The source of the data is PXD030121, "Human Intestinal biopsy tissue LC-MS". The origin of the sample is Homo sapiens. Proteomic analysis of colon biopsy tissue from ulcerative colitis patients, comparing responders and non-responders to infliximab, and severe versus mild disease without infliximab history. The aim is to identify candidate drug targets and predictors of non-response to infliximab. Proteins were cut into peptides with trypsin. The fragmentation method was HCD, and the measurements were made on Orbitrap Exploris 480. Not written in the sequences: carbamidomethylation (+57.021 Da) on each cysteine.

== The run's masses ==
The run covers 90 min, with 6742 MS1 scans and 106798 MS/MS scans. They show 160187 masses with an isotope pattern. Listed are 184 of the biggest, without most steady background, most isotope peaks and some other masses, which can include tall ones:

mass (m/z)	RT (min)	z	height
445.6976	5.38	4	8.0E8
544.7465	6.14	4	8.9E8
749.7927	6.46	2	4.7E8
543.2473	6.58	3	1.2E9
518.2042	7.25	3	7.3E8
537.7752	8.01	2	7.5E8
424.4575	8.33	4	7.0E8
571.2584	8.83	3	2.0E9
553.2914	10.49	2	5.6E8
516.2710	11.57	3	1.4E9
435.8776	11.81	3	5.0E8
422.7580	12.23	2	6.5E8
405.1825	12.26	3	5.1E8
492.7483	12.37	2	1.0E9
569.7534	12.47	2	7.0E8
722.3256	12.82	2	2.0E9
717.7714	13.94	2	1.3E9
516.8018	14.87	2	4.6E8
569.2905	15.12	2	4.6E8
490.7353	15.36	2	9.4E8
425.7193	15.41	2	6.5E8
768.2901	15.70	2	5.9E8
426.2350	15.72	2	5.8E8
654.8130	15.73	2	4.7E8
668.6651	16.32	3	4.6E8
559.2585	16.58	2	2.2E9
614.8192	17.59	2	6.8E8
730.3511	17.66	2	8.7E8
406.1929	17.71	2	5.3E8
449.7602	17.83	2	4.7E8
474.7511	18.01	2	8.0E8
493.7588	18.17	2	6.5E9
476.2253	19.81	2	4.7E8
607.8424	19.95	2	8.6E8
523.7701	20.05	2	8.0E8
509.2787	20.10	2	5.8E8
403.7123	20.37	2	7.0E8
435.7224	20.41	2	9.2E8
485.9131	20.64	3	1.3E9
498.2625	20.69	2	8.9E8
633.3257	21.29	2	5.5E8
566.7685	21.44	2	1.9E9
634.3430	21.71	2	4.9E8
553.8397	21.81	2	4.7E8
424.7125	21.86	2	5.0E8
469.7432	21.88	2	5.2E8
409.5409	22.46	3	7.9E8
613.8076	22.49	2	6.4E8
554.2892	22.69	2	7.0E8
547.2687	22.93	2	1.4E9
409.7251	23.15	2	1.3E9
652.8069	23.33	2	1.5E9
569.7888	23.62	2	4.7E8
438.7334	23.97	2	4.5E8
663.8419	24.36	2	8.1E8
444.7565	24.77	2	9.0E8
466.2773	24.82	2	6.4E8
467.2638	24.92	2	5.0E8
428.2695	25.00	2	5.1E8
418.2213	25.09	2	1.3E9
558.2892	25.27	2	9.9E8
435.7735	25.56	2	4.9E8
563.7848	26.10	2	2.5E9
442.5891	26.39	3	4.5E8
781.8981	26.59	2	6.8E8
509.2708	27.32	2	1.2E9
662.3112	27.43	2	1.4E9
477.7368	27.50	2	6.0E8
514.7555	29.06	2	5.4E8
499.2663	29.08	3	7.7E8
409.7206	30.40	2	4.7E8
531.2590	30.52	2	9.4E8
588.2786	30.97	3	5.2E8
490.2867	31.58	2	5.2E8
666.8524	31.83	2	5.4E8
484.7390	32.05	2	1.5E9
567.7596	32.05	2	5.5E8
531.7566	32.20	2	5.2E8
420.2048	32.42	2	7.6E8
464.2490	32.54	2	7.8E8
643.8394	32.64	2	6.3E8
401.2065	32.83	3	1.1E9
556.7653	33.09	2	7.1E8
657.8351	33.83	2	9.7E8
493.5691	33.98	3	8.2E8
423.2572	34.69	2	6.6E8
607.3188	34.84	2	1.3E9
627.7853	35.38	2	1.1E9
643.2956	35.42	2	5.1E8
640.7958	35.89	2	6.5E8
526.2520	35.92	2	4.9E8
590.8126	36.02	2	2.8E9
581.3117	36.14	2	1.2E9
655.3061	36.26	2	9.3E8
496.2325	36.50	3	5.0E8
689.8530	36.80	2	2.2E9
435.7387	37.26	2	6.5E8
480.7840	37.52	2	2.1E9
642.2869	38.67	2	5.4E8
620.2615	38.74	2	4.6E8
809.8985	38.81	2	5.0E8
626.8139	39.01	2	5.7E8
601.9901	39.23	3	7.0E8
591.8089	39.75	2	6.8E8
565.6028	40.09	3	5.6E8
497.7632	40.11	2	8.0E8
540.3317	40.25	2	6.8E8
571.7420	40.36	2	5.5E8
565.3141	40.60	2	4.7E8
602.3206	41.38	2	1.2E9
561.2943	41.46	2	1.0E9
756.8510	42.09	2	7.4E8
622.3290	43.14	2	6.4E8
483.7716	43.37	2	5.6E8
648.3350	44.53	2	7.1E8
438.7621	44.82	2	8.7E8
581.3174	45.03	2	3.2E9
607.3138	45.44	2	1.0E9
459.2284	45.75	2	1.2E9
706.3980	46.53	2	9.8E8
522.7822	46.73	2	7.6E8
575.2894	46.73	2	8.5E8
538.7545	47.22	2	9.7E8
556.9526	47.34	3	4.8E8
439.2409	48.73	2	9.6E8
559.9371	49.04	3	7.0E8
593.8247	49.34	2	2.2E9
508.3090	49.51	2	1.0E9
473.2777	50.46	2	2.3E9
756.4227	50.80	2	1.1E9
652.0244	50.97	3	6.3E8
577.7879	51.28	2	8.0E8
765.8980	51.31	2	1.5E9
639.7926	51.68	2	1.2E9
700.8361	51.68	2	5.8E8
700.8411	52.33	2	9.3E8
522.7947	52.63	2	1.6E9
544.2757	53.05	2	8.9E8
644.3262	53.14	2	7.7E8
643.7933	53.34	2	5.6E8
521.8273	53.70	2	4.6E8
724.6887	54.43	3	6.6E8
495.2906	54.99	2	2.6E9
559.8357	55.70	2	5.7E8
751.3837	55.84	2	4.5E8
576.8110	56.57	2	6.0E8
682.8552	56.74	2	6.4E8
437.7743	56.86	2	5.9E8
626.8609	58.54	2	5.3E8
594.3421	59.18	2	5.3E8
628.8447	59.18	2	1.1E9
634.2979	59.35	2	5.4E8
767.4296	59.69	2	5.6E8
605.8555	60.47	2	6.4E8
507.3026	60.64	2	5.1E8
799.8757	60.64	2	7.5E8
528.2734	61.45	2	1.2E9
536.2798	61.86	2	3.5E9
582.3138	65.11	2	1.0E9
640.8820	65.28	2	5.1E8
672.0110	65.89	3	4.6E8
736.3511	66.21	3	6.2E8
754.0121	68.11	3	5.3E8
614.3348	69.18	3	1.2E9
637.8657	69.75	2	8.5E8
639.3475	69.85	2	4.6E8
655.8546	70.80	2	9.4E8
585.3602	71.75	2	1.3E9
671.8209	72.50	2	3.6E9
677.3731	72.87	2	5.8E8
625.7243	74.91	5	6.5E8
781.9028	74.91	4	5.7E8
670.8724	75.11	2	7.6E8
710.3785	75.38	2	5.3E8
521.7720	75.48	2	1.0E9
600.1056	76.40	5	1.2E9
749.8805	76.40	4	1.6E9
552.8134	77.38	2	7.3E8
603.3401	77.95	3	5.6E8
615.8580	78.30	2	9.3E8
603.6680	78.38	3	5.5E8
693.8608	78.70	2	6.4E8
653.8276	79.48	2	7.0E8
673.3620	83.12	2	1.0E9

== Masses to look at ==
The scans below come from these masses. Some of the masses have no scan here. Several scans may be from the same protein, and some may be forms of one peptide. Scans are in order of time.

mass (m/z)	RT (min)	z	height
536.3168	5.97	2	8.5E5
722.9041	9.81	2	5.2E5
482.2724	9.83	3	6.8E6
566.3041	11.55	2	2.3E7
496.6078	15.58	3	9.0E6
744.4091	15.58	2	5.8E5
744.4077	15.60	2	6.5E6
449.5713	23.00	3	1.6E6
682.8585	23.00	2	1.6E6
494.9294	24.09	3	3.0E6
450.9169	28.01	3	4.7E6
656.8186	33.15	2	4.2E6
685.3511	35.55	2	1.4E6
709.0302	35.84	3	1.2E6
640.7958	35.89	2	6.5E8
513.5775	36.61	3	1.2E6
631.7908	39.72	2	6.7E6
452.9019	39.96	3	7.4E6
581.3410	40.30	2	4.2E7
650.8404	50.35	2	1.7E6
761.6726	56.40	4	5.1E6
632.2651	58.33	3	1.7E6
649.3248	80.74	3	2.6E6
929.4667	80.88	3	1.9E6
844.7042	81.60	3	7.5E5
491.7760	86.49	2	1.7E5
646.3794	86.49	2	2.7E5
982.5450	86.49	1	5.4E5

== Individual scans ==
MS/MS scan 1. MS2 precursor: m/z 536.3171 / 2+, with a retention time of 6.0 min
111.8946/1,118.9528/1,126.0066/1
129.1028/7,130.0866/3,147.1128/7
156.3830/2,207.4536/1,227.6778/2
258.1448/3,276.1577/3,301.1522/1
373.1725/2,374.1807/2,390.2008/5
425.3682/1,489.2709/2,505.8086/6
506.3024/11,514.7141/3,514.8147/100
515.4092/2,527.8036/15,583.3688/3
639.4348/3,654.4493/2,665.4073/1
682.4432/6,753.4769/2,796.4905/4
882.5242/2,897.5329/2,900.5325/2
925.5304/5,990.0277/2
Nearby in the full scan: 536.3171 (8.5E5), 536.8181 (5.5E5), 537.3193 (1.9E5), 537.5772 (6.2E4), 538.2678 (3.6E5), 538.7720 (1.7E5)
Peptide: RIAK[Carbamyl]AVNEK - 0.85 / [Carbamyl]-RIAKAVNEK - 0.05
The fragments leave the site open.
From: Alpha-enolase (ENO1, P06733)
Peak labels, taking the likeliest candidate:
y(1)-18: 129.1028
y(1)-17: 130.0866
y(1): 147.1128
y(2)-18: 258.1448
y(2): 276.1577
y(3)-17: 373.1725
y(3): 390.2008
y(4): 489.2709
prec-17(2+): 527.8036
b(5): 583.3688
a(6): 654.4493
b(6)-17: 665.4073
b(6): 682.4432
b(7): 796.4905
y(8)-18: 897.5329
b(8): 925.5304

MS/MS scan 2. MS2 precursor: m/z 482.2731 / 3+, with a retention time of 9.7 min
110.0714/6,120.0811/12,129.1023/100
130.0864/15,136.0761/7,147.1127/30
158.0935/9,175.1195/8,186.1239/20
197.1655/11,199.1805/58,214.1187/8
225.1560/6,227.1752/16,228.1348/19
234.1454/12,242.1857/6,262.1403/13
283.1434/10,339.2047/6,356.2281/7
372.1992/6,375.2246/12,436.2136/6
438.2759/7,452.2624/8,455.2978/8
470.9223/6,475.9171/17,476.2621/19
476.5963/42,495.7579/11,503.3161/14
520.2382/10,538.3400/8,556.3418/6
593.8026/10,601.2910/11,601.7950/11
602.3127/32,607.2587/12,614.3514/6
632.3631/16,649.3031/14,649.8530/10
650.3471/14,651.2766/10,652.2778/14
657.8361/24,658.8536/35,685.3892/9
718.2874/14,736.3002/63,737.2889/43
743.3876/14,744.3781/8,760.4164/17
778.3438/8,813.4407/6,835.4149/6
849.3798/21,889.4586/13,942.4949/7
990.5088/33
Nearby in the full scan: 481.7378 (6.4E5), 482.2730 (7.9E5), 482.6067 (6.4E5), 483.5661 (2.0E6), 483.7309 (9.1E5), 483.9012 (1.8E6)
Peptide: KLNVTEQEKIDK - 0.99
From: Alpha-enolase (ENO1, P06733)
Peak labels:
y(1)-18: 129.1023
y(1)-17: 130.0864
y(1): 147.1127
NV-28 internal: 186.1239
NV internal: 214.1187
b(2)-17: 225.1560
LN internal: 228.1348
b(2): 242.1857
y(2): 262.1403
b(3)-17: 339.2047
b(3): 356.2281
y(6)-17(2+): 372.1992
y(3): 375.2246
b(4)-17: 438.2759
b(4): 455.2978
prec-18(3+): 476.2621
prec-17(3+): 476.5963
y(8)(2+): 495.7579
y(4): 503.3161
b(5)-18: 538.3400
b(5): 556.3418
y(10)-17(2+): 593.8026
y(10)(2+): 602.3127
y(5)-18: 614.3514
y(5): 632.3631
b(11)(2+): 649.8530
y(11)-17(2+): 650.3471
y(11)(2+): 658.8536
b(6): 685.3892
y(6)-17: 743.3876
y(6): 760.4164
b(7): 813.4407
y(7): 889.4586
b(8): 942.4949
y(8): 990.5088

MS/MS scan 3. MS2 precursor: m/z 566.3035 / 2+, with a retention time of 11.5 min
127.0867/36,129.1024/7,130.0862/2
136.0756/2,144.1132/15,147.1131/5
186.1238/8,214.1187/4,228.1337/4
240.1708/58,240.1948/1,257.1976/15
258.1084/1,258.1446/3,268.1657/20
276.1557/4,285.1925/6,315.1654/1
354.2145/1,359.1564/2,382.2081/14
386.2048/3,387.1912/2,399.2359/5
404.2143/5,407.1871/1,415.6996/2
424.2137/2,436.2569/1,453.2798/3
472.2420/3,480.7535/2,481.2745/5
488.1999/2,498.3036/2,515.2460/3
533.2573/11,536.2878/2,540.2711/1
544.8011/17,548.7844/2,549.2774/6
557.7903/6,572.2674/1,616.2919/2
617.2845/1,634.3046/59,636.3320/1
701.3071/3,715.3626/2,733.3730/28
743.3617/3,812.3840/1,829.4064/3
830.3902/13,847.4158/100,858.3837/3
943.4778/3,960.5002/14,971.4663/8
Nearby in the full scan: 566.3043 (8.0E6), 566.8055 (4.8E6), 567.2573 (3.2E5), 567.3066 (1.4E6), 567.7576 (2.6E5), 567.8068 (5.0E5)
Peptide: K[Carbamyl]LNVTEQEK - 0.90
From: Alpha-enolase (ENO1, P06733)
Peak labels:
y(1)-18: 129.1024
y(1)-17: 130.0862
a(1): 144.1132
y(1): 147.1131
NV-28 internal: 186.1238
NV internal: 214.1187
LN internal: 228.1337
a(2): 257.1976
EQ internal: 258.1084
y(2)-18: 258.1446
b(2)-17: 268.1657
y(2): 276.1557
b(2): 285.1925
NVT internal: 315.1654
TEQ internal: 359.1564
b(3)-17: 382.2081
y(3)-18: 386.2048
y(3)-17: 387.1912
b(3): 399.2359
y(3): 404.2143
y(7)-17(2+): 415.6996
y(7)(2+): 424.2137
y(8)-17(2+): 472.2420
y(8)(2+): 480.7535
b(4)-17: 481.2745
TEQE internal: 488.1999
b(4): 498.3036
y(4)-18: 515.2460
y(4): 533.2573
prec-17(2+): 557.7903
y(5)-18: 616.2919
y(5)-17: 617.2845
y(5): 634.3046
y(6)-18: 715.3626
y(6): 733.3730
y(7)-18: 829.4064
y(7)-17: 830.3902
y(7): 847.4158
y(8)-17: 943.4778
y(8): 960.5002

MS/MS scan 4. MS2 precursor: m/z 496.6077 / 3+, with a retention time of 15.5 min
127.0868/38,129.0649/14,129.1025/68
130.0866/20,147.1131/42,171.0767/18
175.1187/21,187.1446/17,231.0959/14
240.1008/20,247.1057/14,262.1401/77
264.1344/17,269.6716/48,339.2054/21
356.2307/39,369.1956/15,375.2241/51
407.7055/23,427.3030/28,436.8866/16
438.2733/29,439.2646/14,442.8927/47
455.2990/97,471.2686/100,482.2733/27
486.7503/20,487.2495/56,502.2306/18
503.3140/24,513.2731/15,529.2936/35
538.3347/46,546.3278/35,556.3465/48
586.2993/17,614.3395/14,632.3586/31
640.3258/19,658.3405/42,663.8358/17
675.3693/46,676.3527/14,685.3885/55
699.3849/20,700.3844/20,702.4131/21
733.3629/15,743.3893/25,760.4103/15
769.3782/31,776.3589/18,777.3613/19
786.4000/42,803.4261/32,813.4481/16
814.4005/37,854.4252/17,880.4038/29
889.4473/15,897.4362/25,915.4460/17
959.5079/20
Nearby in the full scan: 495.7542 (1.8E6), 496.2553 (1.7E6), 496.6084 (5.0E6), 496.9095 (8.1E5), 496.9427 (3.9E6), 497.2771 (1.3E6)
Relative to scan 2, the neutral mass is about 43.00 Da heavier. Shared peaks include that scan's b(3), b(4), b(5), b(6), b(7), y(1), y(2) and y(3). Moved by the same mass: scan 2's y(4) to 546.3278, y(5) to 675.3693, y(6) to 803.4261.
Peptide: KLNVTEQEK[Carbamyl]IDK - 0.90
From: Alpha-enolase (ENO1, P06733)
Peak labels:
y(1)-18: 129.1025
y(1)-17: 130.0866
y(1): 147.1131
TE internal: 231.0959
y(2): 262.1401
b(5)-18(2+): 269.6716
b(3)-17: 339.2054
b(3): 356.2307
y(3): 375.2241
a(4): 427.3030
b(4)-17: 438.2733
b(4): 455.2990
y(4)-17: 529.2936
b(5)-18: 538.3347
y(4): 546.3278
b(5): 556.3465
y(5)-17: 658.3405
y(5): 675.3693
b(6): 685.3885
y(6)-17: 786.4000
y(6): 803.4261
b(7): 813.4481
y(7)-17: 915.4460

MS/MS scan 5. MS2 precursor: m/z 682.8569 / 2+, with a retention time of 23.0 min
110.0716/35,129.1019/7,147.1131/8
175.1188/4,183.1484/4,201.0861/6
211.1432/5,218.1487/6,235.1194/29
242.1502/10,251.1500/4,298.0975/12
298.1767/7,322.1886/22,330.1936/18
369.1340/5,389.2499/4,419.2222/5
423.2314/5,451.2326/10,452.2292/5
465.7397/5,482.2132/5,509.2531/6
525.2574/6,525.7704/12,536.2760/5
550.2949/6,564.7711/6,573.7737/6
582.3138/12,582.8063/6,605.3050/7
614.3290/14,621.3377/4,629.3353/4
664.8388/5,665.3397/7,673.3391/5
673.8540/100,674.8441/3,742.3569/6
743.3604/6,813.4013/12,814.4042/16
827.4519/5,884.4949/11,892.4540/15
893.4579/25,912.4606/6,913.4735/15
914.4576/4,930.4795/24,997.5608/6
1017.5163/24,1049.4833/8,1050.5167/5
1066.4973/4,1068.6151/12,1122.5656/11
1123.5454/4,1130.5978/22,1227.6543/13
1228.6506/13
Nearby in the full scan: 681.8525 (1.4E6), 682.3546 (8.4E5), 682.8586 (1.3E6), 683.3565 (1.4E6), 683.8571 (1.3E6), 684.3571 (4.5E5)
Peptide: HPLSPGFGAAGTPR - 0.90
From: PML-RARA-regulated adapter molecule 1 (PRAM1, Q96QH2)
Peak labels:
immonium H: 110.0716
y(1): 175.1188
PL-28 internal: 183.1484
PL internal: 211.1432
b(2): 235.1194
PLS internal: 298.1767
b(3)-18: 330.1936
y(10)(2+): 465.7397
y(11)(2+): 509.2531
y(13)(2+): 614.3290
y(7): 629.3353
prec-18(2+): 673.8540
y(10)-18: 912.4606
y(10): 930.4795
y(11): 1017.5163
y(12): 1130.5978
y(13): 1227.6543
y(13) isotope: 1228.6506

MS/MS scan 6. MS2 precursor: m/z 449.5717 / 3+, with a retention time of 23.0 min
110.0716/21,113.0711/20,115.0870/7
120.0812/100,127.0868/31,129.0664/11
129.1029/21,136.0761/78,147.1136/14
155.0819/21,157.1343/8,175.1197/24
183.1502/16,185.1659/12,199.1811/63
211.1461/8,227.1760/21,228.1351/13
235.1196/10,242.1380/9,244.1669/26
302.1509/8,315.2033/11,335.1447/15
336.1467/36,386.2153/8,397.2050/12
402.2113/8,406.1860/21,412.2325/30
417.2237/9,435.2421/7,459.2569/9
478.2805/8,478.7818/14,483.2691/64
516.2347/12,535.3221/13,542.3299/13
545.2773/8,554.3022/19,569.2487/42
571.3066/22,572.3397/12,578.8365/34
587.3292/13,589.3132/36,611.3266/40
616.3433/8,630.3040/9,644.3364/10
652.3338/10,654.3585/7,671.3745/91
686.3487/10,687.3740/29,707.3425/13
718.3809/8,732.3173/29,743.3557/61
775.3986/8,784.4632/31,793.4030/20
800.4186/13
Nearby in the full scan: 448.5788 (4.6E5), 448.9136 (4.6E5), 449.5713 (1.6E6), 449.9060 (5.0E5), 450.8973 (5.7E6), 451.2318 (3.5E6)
Relative to scan 5, the neutral mass is about 18.01 Da lighter. Shared peaks include scan 5's b(2) and y(1). Shifted by that mass: scan 5's y(7) to 611.3266.
Peptide: HPLSPGFGAAGT[Dehydrated]PR - 0.85
From: PML-RARA-regulated adapter molecule 1 (PRAM1, Q96QH2)
Peak labels:
immonium H: 110.0716
immonium F: 120.0812
y(1): 175.1197
b(2): 235.1196
y(5)(2+): 242.1380
PGF internal: 302.1509
b(8)(2+): 397.2050
y(4): 412.2325
b(4)-18: 417.2237
b(4): 435.2421
y(5): 483.2691
y(6): 554.3022
b(6)-18: 571.3066
b(6): 589.3132
y(7): 611.3266
b(8)-18: 775.3986
b(8): 793.4030

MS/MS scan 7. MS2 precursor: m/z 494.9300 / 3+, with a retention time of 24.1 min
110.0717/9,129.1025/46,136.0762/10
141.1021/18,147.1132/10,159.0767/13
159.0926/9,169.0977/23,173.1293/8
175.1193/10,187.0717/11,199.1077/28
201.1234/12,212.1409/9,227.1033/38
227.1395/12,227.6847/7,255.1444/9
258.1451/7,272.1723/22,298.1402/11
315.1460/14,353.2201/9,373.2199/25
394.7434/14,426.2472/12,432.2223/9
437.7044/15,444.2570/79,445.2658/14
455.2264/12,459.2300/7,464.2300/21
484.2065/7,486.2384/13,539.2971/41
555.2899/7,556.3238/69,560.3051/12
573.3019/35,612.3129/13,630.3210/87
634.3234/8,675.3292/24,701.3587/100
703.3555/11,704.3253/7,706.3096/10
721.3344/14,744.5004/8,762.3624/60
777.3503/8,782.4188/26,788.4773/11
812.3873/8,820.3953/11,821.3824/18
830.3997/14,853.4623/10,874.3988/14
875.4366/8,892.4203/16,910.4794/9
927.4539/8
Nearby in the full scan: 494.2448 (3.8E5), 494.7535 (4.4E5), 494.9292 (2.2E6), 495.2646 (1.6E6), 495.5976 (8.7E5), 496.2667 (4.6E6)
Peptide: KLWQPEAGEATPR - 0.99
From: PML-RARA-regulated adapter molecule 1 (PRAM1, Q96QH2)
Peak labels:
GE-28 internal: 159.0767
immonium W: 159.0926
y(1): 175.1193
GE internal: 187.0717
TP internal: 199.1077
PE internal: 227.1033
y(2)-17: 255.1444
y(2): 272.1723
PEA internal: 298.1402
WQ internal: 315.1460
y(3): 373.2199
y(4)-18: 426.2472
y(4): 444.2570
y(9)-18(2+): 455.2264
y(9)(2+): 464.2300
PEAGE internal: 484.2065
b(4)-17: 539.2971
y(5)-18: 555.2899
b(4): 556.3238
y(5): 573.3019
y(6)-18: 612.3129
y(6): 630.3210
y(7): 701.3587
b(6): 782.4188
y(8)-18: 812.3873
y(8): 830.3997
b(7): 853.4623
b(8): 910.4794
y(9): 927.4539

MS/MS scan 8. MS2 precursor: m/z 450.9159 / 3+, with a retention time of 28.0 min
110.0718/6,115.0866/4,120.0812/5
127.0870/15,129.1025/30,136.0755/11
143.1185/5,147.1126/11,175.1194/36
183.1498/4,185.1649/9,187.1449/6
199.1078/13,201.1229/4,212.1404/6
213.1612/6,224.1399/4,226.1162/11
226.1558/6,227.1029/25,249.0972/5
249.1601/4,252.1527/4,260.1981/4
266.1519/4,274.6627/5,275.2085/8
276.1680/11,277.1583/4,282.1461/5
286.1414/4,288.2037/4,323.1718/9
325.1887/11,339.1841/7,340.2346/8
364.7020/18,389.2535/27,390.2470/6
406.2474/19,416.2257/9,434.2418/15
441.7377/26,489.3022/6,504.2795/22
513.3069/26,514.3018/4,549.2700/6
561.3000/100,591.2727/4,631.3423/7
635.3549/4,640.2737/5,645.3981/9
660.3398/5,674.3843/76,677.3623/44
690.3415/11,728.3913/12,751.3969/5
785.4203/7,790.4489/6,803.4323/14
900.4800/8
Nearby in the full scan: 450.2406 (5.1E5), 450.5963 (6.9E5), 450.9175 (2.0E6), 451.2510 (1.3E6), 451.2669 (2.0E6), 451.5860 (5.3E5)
Peptide: KPPQPELGDLTR - 0.99
From: PML-RARA-regulated adapter molecule 1 (PRAM1, Q96QH2)
Peak labels:
y(1): 175.1194
PE-28 internal: 199.1078
b(2): 226.1558
PE internal: 227.1029
b(5)-17(2+): 266.1519
b(5)(2+): 274.6627
y(2): 276.1680
LGD internal: 286.1414
PPQ internal: 323.1718
b(6)(2+): 339.1841
y(3): 389.2535
b(4)-17: 434.2418
y(8)-18(2+): 441.7377
y(4): 504.2795
PPQPE internal: 549.2700
y(5): 561.3000
b(6)-17: 660.3398
y(6): 674.3843
b(6): 677.3623
y(7)-18: 785.4203
b(7): 790.4489
y(7): 803.4323
y(8): 900.4800

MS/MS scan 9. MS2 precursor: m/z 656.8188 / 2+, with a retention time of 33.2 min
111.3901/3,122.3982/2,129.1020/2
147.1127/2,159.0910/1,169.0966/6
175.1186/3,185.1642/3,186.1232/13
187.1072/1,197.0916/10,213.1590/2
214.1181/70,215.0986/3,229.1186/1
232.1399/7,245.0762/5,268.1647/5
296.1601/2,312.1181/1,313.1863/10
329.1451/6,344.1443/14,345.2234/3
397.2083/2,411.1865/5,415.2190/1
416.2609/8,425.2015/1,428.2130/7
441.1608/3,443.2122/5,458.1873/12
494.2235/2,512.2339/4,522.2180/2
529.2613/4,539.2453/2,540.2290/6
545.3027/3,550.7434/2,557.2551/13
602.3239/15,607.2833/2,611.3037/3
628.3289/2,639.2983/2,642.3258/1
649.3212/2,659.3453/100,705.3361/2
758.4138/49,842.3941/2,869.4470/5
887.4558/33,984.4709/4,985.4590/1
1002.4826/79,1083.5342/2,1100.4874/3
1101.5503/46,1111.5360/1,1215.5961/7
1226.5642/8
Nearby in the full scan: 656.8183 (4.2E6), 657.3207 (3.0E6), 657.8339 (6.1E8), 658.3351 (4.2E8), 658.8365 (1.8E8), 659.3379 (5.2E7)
Peptide: VLEEHGEWWK - 0.90
From: Tyrosine-protein kinase Lyn (LYN, P07948)
Peak labels:
y(1)-18: 129.1020
y(1): 147.1127
immonium W: 159.0910
a(2): 185.1642
b(2): 213.1590
y(8)(2+): 550.7434
y(9)(2+): 607.2833
y(5): 705.3361
y(6): 842.3941
y(8): 1100.4874

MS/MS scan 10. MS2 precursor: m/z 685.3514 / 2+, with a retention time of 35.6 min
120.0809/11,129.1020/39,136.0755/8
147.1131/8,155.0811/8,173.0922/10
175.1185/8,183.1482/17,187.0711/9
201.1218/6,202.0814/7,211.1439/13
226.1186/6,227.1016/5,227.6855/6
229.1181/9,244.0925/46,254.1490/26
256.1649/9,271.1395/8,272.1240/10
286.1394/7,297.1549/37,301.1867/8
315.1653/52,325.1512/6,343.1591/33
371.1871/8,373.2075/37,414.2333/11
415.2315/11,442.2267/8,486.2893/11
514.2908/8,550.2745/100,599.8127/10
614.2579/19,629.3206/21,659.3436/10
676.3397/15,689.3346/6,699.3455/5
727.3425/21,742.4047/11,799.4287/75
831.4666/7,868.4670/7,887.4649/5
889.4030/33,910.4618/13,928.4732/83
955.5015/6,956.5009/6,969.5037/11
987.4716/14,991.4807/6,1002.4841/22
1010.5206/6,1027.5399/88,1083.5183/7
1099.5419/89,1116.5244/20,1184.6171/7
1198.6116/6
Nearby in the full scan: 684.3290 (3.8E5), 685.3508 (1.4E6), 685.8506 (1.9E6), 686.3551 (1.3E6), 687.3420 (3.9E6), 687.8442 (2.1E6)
Peptide: ADGVVEGIDVNGPK - 0.99
From: UBX domain-containing protein 7 (UBXN7, O94888)
Peak labels:
y(1)-18: 129.1020
y(1): 147.1131
b(2): 187.0711
b(3): 244.0925
GVV internal: 256.1649
VNG internal: 271.1395
DGV internal: 272.1240
VEG internal: 286.1394
y(3): 301.1867
a(4): 315.1653
b(4)-18: 325.1512
b(4): 343.1591
a(5): 414.2333
y(4): 415.2315
b(5): 442.2267
y(5): 514.2908
y(6): 629.3206
prec-18(2+): 676.3397
y(7): 742.4047
y(8): 799.4287
y(9)-18: 910.4618
y(9): 928.4732
y(10)-17: 1010.5206
y(10): 1027.5399

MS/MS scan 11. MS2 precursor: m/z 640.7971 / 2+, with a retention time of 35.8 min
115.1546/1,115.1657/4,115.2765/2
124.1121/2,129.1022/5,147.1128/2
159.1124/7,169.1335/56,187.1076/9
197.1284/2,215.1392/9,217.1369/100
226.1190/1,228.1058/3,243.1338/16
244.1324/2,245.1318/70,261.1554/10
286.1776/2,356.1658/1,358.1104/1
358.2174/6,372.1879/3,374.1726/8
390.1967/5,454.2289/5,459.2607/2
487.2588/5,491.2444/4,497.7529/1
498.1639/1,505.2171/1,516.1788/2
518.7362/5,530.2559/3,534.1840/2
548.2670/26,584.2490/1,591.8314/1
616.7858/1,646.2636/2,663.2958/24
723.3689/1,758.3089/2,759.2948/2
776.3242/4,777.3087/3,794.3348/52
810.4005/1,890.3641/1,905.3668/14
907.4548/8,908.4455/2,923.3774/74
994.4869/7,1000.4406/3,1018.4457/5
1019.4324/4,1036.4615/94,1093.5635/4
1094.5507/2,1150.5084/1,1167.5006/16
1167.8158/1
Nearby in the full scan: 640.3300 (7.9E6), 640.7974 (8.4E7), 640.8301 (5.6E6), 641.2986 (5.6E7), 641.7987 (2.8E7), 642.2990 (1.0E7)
Peptide: LMIEMDGTENK - 0.99
From: Alpha-enolase (ENO1, P06733)
Peak labels:
y(1)-18: 129.1022
y(1): 147.1128
IE-28 internal: 215.1392
a(2): 217.1369
IE internal: 243.1338
y(2)-17: 244.1324
b(2): 245.1318
y(2): 261.1554
MIE-18 internal: 356.1658
b(3): 358.2174
y(3)-18: 372.1879
MIE internal: 374.1726
y(3): 390.1967
a(4): 459.2607
b(4): 487.2588
y(4): 491.2444
MIEM internal: 505.2171
y(9)(2+): 518.7362
y(5)-18: 530.2559
y(5): 548.2670
y(10)(2+): 584.2490
y(6)-17: 646.2636
y(6): 663.2958
y(7)-18: 776.3242
y(7)-17: 777.3087
y(7): 794.3348
y(8)-18: 905.3668
y(8): 923.3774
y(9)-18: 1018.4457
y(9)-17: 1019.4324
y(9): 1036.4615
y(10): 1167.5006

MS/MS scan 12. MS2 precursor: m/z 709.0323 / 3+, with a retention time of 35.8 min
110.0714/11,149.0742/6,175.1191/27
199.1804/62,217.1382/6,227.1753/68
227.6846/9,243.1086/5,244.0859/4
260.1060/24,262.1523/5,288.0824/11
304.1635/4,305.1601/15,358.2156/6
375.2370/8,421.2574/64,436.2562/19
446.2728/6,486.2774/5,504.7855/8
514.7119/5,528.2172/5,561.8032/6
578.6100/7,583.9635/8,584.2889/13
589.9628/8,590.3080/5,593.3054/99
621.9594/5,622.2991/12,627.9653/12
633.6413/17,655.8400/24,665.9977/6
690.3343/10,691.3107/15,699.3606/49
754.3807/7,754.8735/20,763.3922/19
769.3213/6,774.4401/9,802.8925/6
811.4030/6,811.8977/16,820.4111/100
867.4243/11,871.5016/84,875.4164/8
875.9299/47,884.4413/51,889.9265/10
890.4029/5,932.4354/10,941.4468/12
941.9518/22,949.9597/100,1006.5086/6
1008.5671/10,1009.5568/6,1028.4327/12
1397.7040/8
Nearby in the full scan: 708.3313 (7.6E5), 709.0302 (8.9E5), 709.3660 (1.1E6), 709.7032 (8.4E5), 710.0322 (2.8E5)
Peptide: LLMQNQSSTNHPGASIALSR - 0.99
From: SOSS complex subunit C (INIP, Q9NRY2)
Peak labels:
immonium H: 110.0714
y(1): 175.1191
a(2): 199.1804
b(2): 227.1753
QN internal: 243.1086
MQ internal: 260.1060
y(2): 262.1523
b(3): 358.2156
y(3): 375.2370
y(9)(2+): 436.2562
y(4): 446.2728
b(4): 486.2774
y(10)(2+): 504.7855
y(11)(2+): 561.8032
y(17)(3+): 589.9628
y(18)(3+): 633.6413
y(13)(2+): 655.8400
y(14)(2+): 699.3606
y(15)-18(2+): 754.3807
y(15)-17(2+): 754.8735
y(15)(2+): 763.3922
y(8): 774.4401
y(16)-18(2+): 811.4030
y(16)-17(2+): 811.8977
y(16)(2+): 820.4111
b(17)-17(2+): 867.4243
y(9): 871.5016
b(17)(2+): 875.9299
y(17)(2+): 884.4413
y(18)-17(2+): 941.4468
y(18)-17(2+) isotope: 941.9518
y(18)(2+): 949.9597
y(19)(2+): 1006.5086
y(10): 1008.5671
y(14): 1397.7040

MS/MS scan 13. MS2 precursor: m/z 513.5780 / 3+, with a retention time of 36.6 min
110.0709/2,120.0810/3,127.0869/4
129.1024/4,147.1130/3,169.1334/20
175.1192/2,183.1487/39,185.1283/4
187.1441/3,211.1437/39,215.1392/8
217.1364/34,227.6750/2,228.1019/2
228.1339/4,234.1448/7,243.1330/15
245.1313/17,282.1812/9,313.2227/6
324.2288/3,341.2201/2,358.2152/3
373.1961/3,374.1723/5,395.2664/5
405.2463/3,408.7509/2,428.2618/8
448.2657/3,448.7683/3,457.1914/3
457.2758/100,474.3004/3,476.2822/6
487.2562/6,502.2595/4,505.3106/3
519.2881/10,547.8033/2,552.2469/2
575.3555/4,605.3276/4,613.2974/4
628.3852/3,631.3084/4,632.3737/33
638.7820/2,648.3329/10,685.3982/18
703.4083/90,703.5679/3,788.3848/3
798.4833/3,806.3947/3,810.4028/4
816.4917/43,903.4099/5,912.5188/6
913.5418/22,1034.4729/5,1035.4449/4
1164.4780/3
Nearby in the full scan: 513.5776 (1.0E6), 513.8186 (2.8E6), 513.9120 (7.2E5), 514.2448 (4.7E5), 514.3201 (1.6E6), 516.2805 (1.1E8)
Compared with scan 11, the neutral mass is about 258.13 Da heavier. Shared peaks include scan 11's b(2), b(3), b(4) and y(1). Shifted by that mass: that scan's y(2) to 519.2881 (y(4) here), y(3) to 648.3329 (y(5) here), y(5) to 806.3947 (y(7) here).
Peptide: LMIEMDGTENK[Carbamyl]SK - 0.90
From: Alpha-enolase (ENO1, P06733)
Peak labels:
y(1)-18: 129.1024
y(1): 147.1130
a(2): 217.1364
y(2): 234.1448
b(2): 245.1313
b(3): 358.2152
y(3): 405.2463
b(4): 487.2562
y(4)-17: 502.2595
y(4): 519.2881
y(5)-17: 631.3084
y(5): 648.3329
y(7)-18: 788.3848
y(7): 806.3947
y(8)-18: 903.4099
y(9)-17: 1035.4449
y(10)-17: 1164.4780

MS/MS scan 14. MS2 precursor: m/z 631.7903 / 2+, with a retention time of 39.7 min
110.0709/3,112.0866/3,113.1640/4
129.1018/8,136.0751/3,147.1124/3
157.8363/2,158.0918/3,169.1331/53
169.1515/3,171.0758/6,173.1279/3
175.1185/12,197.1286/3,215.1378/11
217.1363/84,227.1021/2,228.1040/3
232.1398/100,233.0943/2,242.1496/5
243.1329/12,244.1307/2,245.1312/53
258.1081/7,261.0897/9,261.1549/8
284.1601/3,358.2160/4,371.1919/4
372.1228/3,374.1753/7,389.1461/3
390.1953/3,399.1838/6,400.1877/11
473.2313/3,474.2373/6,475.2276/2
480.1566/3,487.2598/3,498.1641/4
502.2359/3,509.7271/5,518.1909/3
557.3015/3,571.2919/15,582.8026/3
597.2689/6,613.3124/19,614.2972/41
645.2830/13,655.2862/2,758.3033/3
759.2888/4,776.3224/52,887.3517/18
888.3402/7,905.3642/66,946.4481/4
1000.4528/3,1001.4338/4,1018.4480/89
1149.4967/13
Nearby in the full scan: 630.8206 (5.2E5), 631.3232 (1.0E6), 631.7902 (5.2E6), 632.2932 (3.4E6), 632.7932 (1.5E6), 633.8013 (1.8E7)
Compared with scan 11, the neutral mass is about 18.01 Da lighter. Recurring here: that scan's b(2), b(3), b(4), y(1), y(2) and y(3). Moved by the same mass: scan 11's y(4) to 473.2313, y(6) to 645.2830, y(7) to 776.3224, y(8) to 905.3642, y(9) to 1018.4480.
Peptide: LMIEMDGT[Dehydrated]ENK - 0.70 / LMIEMD[Dehydrated]GTENK - 0.15
The fragments leave the site open.
From: Alpha-enolase (ENO1, P06733)
Peak labels, taking the likeliest candidate:
y(1)-18: 129.1018
y(1): 147.1124
IE-28 internal: 215.1378
a(2): 217.1363
EM-28 internal: 233.0943
IE internal: 243.1329
y(2)-17: 244.1307
b(2): 245.1312
EM internal: 261.0897
y(2): 261.1549
b(3): 358.2160
MIE internal: 374.1753
y(3): 390.1953
y(4): 473.2313
b(4): 487.2598
y(9)(2+): 509.7271
y(6): 645.2830
y(7)-17: 759.2888
y(7): 776.3224
y(8)-18: 887.3517
y(8)-17: 888.3402
y(8): 905.3642
y(9): 1018.4480
y(10): 1149.4967

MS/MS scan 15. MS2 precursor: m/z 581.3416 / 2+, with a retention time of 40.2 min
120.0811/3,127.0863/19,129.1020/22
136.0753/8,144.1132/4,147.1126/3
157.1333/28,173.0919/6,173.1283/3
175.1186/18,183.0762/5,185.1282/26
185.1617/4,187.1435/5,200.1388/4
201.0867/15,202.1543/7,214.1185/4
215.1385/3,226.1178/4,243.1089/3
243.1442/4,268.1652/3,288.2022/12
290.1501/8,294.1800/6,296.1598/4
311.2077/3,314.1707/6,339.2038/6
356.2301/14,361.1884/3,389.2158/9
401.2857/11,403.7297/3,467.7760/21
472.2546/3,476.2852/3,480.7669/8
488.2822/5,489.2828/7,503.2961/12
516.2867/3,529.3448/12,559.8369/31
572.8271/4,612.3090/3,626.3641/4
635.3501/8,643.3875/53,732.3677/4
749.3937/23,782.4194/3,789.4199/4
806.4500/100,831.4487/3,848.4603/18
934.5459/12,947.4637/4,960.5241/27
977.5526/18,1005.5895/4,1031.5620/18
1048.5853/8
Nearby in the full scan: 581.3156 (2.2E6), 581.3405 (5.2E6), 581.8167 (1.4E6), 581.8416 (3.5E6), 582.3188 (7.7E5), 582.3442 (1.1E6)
Peptide: LAK[Carbamyl]YNQLLR - 0.90
From: Alpha-enolase (ENO1, P06733)
Peak labels:
immonium Y: 136.0753
a(2): 157.1333
y(1): 175.1186
b(2): 185.1282
NQ internal: 243.1089
AK[Carbamyl] internal: 243.1442
y(2): 288.2022
b(3)-17: 339.2038
b(3): 356.2301
y(3): 401.2857
y(6)(2+): 403.7297
y(7)-17(2+): 480.7669
y(7)(2+): 489.2828
y(8)-17(2+): 516.2867
y(4): 529.3448
prec-17(2+): 572.8271
y(5)-17: 626.3641
y(5): 643.3875
y(6)-17: 789.4199
y(6): 806.4500
y(7)-17: 960.5241
y(7): 977.5526
y(8)-17: 1031.5620
y(8): 1048.5853

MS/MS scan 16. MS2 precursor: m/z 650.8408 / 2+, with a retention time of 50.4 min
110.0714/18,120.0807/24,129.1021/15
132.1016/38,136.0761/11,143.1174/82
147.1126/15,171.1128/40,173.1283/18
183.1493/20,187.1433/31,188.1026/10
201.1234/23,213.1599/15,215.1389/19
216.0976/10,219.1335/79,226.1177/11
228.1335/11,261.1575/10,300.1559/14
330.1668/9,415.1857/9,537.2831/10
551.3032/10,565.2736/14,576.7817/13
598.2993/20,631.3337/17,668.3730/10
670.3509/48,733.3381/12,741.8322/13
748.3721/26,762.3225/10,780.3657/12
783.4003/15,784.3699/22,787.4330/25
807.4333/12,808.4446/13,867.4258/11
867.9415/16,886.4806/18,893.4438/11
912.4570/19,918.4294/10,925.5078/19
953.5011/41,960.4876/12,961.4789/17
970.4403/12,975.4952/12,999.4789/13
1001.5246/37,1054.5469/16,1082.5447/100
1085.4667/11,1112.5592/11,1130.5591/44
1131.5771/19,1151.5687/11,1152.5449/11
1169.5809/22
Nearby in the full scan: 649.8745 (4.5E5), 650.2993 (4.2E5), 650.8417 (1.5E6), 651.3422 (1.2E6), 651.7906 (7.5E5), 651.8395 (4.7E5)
Peptide: GLEDVRPSVESL - 0.99
From: Paxillin (PXN, P49023)
Peak labels:
y(1): 132.1016
a(2): 143.1174
b(2): 171.1128
y(2)-18: 201.1234
y(2): 219.1335
b(3): 300.1559
y(3)-18: 330.1668
b(4): 415.1857
b(11)-17(2+): 576.7817
y(6): 631.3337
b(6): 670.3509
y(7): 787.4330
a(9): 925.5078
b(9): 953.5011
y(9): 1001.5246
a(10): 1054.5469
b(10): 1082.5447
y(10)-18: 1112.5592
y(10): 1130.5591
b(11)-18: 1151.5687
b(11)-17: 1152.5449
b(11): 1169.5809

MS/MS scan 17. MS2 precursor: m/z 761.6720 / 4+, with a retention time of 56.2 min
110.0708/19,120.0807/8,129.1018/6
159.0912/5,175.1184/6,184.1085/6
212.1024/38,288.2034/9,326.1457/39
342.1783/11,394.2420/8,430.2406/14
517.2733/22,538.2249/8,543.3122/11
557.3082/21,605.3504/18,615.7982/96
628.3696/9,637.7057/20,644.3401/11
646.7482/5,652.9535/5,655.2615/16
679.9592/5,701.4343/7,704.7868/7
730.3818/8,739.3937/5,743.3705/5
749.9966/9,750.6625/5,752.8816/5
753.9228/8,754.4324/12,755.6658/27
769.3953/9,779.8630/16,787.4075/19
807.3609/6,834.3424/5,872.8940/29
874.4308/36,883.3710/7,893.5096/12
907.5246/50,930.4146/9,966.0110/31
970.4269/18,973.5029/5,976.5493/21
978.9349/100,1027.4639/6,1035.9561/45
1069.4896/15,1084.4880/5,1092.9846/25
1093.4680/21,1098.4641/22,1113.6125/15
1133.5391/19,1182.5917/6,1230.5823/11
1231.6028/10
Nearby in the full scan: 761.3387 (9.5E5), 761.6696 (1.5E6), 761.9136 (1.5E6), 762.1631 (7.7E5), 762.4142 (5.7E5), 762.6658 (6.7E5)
Peptide: RPLPPASSLGHPPAKPPLPPGPVDMQSFR - 0.85
From: PML-RARA-regulated adapter molecule 1 (PRAM1, Q96QH2)
Peak labels:
immonium H: 110.0708
immonium F: 120.0807
y(1): 175.1184
y(5)-17(2+): 326.1457
PPAK internal: 394.2420
b(11)(2+): 557.3082
b(18)(3+): 605.3504
y(11)(2+): 615.7982
b(19)(3+): 637.7057
y(18)(3+): 644.3401
b(15)(2+): 753.9228
b(23)(3+): 754.4324
y(14)(2+): 769.3953
b(18)(2+): 907.5246
y(18)(2+): 966.0110
b(10): 976.5493
b(11): 1113.6125
y(10): 1133.5391
y(11): 1230.5823

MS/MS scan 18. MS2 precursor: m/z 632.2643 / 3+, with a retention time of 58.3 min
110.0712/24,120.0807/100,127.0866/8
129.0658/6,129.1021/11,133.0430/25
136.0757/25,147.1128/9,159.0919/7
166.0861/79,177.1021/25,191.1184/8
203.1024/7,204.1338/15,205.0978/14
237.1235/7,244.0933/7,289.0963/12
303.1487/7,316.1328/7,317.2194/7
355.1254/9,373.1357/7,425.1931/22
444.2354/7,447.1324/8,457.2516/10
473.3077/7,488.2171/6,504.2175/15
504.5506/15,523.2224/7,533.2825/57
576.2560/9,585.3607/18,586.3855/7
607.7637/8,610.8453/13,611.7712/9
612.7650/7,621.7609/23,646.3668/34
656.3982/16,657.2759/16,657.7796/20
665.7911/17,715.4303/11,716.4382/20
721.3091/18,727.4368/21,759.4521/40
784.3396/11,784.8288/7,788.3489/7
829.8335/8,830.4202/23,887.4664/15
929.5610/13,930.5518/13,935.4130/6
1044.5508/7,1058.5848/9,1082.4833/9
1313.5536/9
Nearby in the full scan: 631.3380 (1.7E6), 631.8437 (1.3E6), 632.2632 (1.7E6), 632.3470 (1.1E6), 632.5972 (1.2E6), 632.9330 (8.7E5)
Peptide: TWHPEHFFCAQCGAF - 0.99
From: Paxillin (PXN, P49023)
Peak labels:
immonium H: 110.0712
immonium F: 120.0807
immonium C(cam): 133.0430
immonium W: 159.0919
y(1): 166.0861
y(2): 237.1235
CGA internal: 289.0963
b(3): 425.1931
b(9)(2+): 621.7609
b(10)(2+): 657.2759
b(10)(2+) isotope: 657.7796
b(11)(2+): 721.3091
b(6): 788.3489
b(13)(2+): 829.8335
b(7): 935.4130
b(8): 1082.4833
b(10): 1313.5536

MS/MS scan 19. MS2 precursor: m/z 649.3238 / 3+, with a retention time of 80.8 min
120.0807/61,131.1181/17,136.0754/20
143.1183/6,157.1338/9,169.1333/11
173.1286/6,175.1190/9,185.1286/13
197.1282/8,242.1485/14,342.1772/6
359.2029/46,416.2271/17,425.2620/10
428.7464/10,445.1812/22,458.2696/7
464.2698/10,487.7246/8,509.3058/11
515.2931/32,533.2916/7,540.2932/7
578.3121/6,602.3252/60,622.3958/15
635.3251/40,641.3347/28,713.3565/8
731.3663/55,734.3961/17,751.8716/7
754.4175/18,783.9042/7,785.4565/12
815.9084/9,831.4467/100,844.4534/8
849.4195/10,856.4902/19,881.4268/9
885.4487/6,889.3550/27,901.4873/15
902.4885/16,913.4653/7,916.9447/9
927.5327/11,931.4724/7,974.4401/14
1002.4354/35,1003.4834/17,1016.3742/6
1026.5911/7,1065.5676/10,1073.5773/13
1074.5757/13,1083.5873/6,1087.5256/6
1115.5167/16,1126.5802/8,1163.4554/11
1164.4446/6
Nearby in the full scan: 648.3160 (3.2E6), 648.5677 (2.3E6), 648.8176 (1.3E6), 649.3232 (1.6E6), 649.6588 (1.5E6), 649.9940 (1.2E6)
Peptide: LAMQEFM[Oxidation]ILPVGAANFR with a sodium ion in place of a proton (+21.982 Da) (unlocalised) - 0.75 / LAM[Oxidation]QEFMILPVGAANFR with a sodium ion in place of a proton (+21.982 Da); the site is not settled - 0.10
The fragments leave the site open.
From: Alpha-enolase (ENO1, P06733)
Peak labels, taking the likeliest candidate:
immonium F: 120.0807
a(2): 157.1338
y(1): 175.1190
b(2): 185.1286
y(8)(2+): 416.2271
y(6): 635.3251
y(7): 734.3961
y(13)(2+): 751.8716
y(14)-64(2+): 783.9042
y(14)(2+): 815.9084
y(8): 831.4467
y(15)(2+): 881.4268
b(7): 889.3550
y(16)(2+): 916.9447
a(8): 974.4401
b(8): 1002.4354
a(9): 1087.5256
b(9): 1115.5167

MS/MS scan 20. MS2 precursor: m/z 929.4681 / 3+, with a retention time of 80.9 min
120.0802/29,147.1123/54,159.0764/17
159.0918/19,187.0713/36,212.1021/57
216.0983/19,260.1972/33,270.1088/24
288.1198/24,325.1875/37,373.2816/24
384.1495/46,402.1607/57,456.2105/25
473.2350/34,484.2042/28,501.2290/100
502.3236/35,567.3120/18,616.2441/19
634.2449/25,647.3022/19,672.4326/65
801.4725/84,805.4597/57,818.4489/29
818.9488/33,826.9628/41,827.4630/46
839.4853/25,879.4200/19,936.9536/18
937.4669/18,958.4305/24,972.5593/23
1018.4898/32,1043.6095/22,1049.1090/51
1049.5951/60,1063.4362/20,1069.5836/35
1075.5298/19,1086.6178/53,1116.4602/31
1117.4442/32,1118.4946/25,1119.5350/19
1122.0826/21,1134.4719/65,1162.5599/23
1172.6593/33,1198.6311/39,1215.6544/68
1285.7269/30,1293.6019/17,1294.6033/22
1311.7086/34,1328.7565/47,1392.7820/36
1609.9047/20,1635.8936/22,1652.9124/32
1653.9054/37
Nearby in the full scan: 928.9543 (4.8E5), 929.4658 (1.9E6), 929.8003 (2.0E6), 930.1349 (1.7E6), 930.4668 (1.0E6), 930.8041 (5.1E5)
Peptide: DATNVGDEGGFAPNILENK[Carbamyl]EGLELLK - 0.90
From: Alpha-enolase (ENO1, P06733)
Peak labels:
immonium F: 120.0802
y(1): 147.1123
a(2): 159.0764
b(2): 187.0713
PN internal: 212.1021
TN internal: 216.0983
y(2): 260.1972
b(3)-18: 270.1088
b(3): 288.1198
PNI internal: 325.1875
y(3): 373.2816
b(4)-18: 384.1495
b(4): 402.1607
a(5): 473.2350
b(5)-17: 484.2042
b(5): 501.2290
y(4): 502.3236
PNILE internal: 567.3120
y(6): 672.4326
y(7): 801.4725
y(14)-17(2+): 818.4489
y(14)-17(2+) isotope: 818.9488
y(14)(2+): 826.9628
y(14)(2+) isotope: 827.4630
y(8): 972.5593
b(11): 1063.4362
y(9)-17: 1069.5836
y(9): 1086.6178
b(12)-18: 1116.4602
b(12)-17: 1117.4442
b(12): 1134.4719
y(10)-17: 1198.6311
y(10): 1215.6544
y(11)-17: 1311.7086
y(11): 1328.7565
y(14)-17: 1635.8936
y(14): 1652.9124
y(14) isotope: 1653.9054

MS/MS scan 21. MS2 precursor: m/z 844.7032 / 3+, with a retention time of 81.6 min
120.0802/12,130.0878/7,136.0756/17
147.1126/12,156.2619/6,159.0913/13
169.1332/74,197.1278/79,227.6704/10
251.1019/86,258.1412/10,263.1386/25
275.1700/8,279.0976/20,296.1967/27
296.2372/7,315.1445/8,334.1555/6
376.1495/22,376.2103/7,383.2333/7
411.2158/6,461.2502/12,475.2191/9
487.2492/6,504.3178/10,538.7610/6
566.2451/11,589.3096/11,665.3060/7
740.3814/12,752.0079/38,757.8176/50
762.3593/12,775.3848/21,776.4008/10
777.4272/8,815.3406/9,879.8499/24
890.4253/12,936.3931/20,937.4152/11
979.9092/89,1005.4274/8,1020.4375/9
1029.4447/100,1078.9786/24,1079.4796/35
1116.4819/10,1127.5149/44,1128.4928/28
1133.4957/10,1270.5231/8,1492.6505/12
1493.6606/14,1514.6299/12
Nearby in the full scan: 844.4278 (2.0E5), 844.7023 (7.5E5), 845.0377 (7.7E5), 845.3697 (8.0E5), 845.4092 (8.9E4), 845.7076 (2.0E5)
Peptide: DYPVVSIEDPFDQDDWGAWQK with a sodium ion in place of a proton (+21.982 Da); the site is not settled - 0.90
From: Alpha-enolase (ENO1, P06733)
Peak labels:
immonium F: 120.0802
y(1)-17: 130.0878
immonium Y: 136.0756
y(1): 147.1126
immonium W: 159.0913
PV-28 internal: 169.1332
PV internal: 197.1278
a(2): 251.1019
y(2)-17: 258.1412
y(2): 275.1700
b(2): 279.0976
PVV internal: 296.1967
WQ internal: 315.1445
b(3): 376.1495
y(3): 461.2502
b(4): 475.2191
y(5): 589.3096
y(19)(3+): 752.0079
y(12)(2+): 757.8176
y(6): 775.3848
y(13)(2+): 815.3406
y(14)(2+): 879.8499
y(7): 890.4253
y(15)(2+): 936.3931
y(16)(2+): 979.9092
y(8): 1005.4274
y(17)-18(2+): 1020.4375
y(17)(2+): 1029.4447
y(18)(2+): 1078.9786
y(18)(2+) isotope: 1079.4796
y(9)-17: 1116.4819
y(19)(2+): 1127.5149
y(9): 1133.4957
y(10): 1270.5231
y(12): 1514.6299

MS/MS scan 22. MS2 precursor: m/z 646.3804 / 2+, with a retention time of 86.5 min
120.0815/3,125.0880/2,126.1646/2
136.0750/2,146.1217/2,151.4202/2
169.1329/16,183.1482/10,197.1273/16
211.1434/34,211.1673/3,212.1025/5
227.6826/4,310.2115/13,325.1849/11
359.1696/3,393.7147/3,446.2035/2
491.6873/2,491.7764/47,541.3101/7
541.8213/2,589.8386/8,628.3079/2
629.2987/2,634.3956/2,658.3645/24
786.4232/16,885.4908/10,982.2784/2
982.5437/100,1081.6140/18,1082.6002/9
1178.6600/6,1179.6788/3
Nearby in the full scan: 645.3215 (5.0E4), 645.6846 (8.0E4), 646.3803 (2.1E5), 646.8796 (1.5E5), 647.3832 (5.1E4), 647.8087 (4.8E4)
Peptide: IPVPVQPSWLR - 0.99
From: Heat shock protein beta-6 (HSPB6, O14558)
Peak labels:
PV-28 internal: 169.1329
a(2): 183.1482
PV internal: 197.1273
b(2): 211.1434
b(3): 310.2115
PVQ internal: 325.1849
y(6)(2+): 393.7147
y(8)(2+): 491.7764
y(9)(2+): 541.3101
y(10)(2+): 589.8386
b(6): 634.3956
y(5): 658.3645
y(6): 786.4232
y(7): 885.4908
y(8): 982.5437
y(9): 1081.6140
y(10): 1178.6600

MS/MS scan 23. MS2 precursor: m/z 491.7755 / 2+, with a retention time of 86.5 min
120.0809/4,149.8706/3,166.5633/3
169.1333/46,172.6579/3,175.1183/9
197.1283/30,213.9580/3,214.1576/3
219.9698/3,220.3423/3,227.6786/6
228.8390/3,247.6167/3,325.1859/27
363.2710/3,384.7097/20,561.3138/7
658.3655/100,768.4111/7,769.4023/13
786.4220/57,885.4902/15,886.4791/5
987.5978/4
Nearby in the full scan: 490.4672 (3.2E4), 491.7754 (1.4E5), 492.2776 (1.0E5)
Against scan 22, the neutral mass is about 309.21 Da lighter. The two peak together, so the shorter may have broken off the longer in the ion source. The peaks in common include scan 22's y(5), y(6) and y(7). Shifted by that mass: that scan's b(6) to 325.1859 (b(3) here).
Peptide: PVQPSWLR - 0.99
From: Heat shock protein beta-6 (HSPB6, O14558)
Peak labels:
a(2): 169.1333
y(1): 175.1183
b(2): 197.1283
b(3): 325.1859
y(6)-18(2+): 384.7097
y(4): 561.3138
y(5): 658.3655
y(6)-18: 768.4111
y(6)-17: 769.4023
y(6): 786.4220
y(7): 885.4902

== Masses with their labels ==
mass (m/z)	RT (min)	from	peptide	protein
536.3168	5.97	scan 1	RIAK[Carbamyl]AVNEK (site uncertain)	ENO1
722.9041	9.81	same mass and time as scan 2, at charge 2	KLNVTEQEKIDK	ENO1
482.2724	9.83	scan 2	KLNVTEQEKIDK	ENO1
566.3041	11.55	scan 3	K[Carbamyl]LNVTEQEK	ENO1
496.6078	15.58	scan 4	KLNVTEQEK[Carbamyl]IDK	ENO1
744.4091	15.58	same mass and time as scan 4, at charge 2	KLNVTEQEK[Carbamyl]IDK	ENO1
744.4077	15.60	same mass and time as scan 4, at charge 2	KLNVTEQEK[Carbamyl]IDK	ENO1
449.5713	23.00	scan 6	HPLSPGFGAAGT[Dehydrated]PR	PRAM1
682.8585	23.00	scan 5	HPLSPGFGAAGTPR	PRAM1
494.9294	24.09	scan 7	KLWQPEAGEATPR	PRAM1
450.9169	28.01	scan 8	KPPQPELGDLTR	PRAM1
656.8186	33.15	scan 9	VLEEHGEWWK	LYN
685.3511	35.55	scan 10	ADGVVEGIDVNGPK	UBXN7
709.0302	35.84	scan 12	LLMQNQSSTNHPGASIALSR	INIP
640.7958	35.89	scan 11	LMIEMDGTENK	ENO1
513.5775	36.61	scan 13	LMIEMDGTENK[Carbamyl]SK	ENO1
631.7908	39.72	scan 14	LMIEMDGT[Dehydrated]ENK (site uncertain)	ENO1
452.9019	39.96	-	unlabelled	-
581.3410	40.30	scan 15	LAK[Carbamyl]YNQLLR	ENO1
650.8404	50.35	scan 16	GLEDVRPSVESL	PXN
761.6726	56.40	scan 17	RPLPPASSLGHPPAKPPLPPGPVDMQSFR	PRAM1
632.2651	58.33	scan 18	TWHPEHFFCAQCGAF	PXN
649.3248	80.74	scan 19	LAMQEFM[Oxidation]ILPVGAANFR + a sodium ion in place of a proton (+21.982 Da) (site open) (site uncertain)	ENO1
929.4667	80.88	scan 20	DATNVGDEGGFAPNILENK[Carbamyl]EGLELLK	ENO1
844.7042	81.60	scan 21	DYPVVSIEDPFDQDDWGAWQK and a sodium ion in place of a proton (+21.982 Da), position not fixed by the fragments	ENO1
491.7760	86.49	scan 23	PVQPSWLR	HSPB6
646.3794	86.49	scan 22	IPVPVQPSWLR	HSPB6
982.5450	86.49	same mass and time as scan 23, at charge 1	PVQPSWLR	HSPB6

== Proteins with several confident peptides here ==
- Scans 1, 2, 3, 4, 11, 13, 14, 15, 19, 20 and 21: 9 peptides of Alpha-enolase (ENO1, P06733). These scans cover residues 81-105, 163-179, 203-228, 286-306, 327-335 and 404-412 of its 434 residues.
- Scans 5, 6, 7, 8 and 17: 4 peptides of PML-RARA-regulated adapter molecule 1 (PRAM1, Q96QH2). These scans cover residues 191-203, 284-295, 404-417 and 442-470 of its 670 residues.
- Scans 16 and 18: 2 peptides of Paxillin (PXN, P49023). These scans cover residues 209-220 and 435-449 of its 591 residues.
- Scans 22 and 23: 2 peptides of Heat shock protein beta-6 (HSPB6, O14558). These scans cover residues 3-13 of its 160 residues.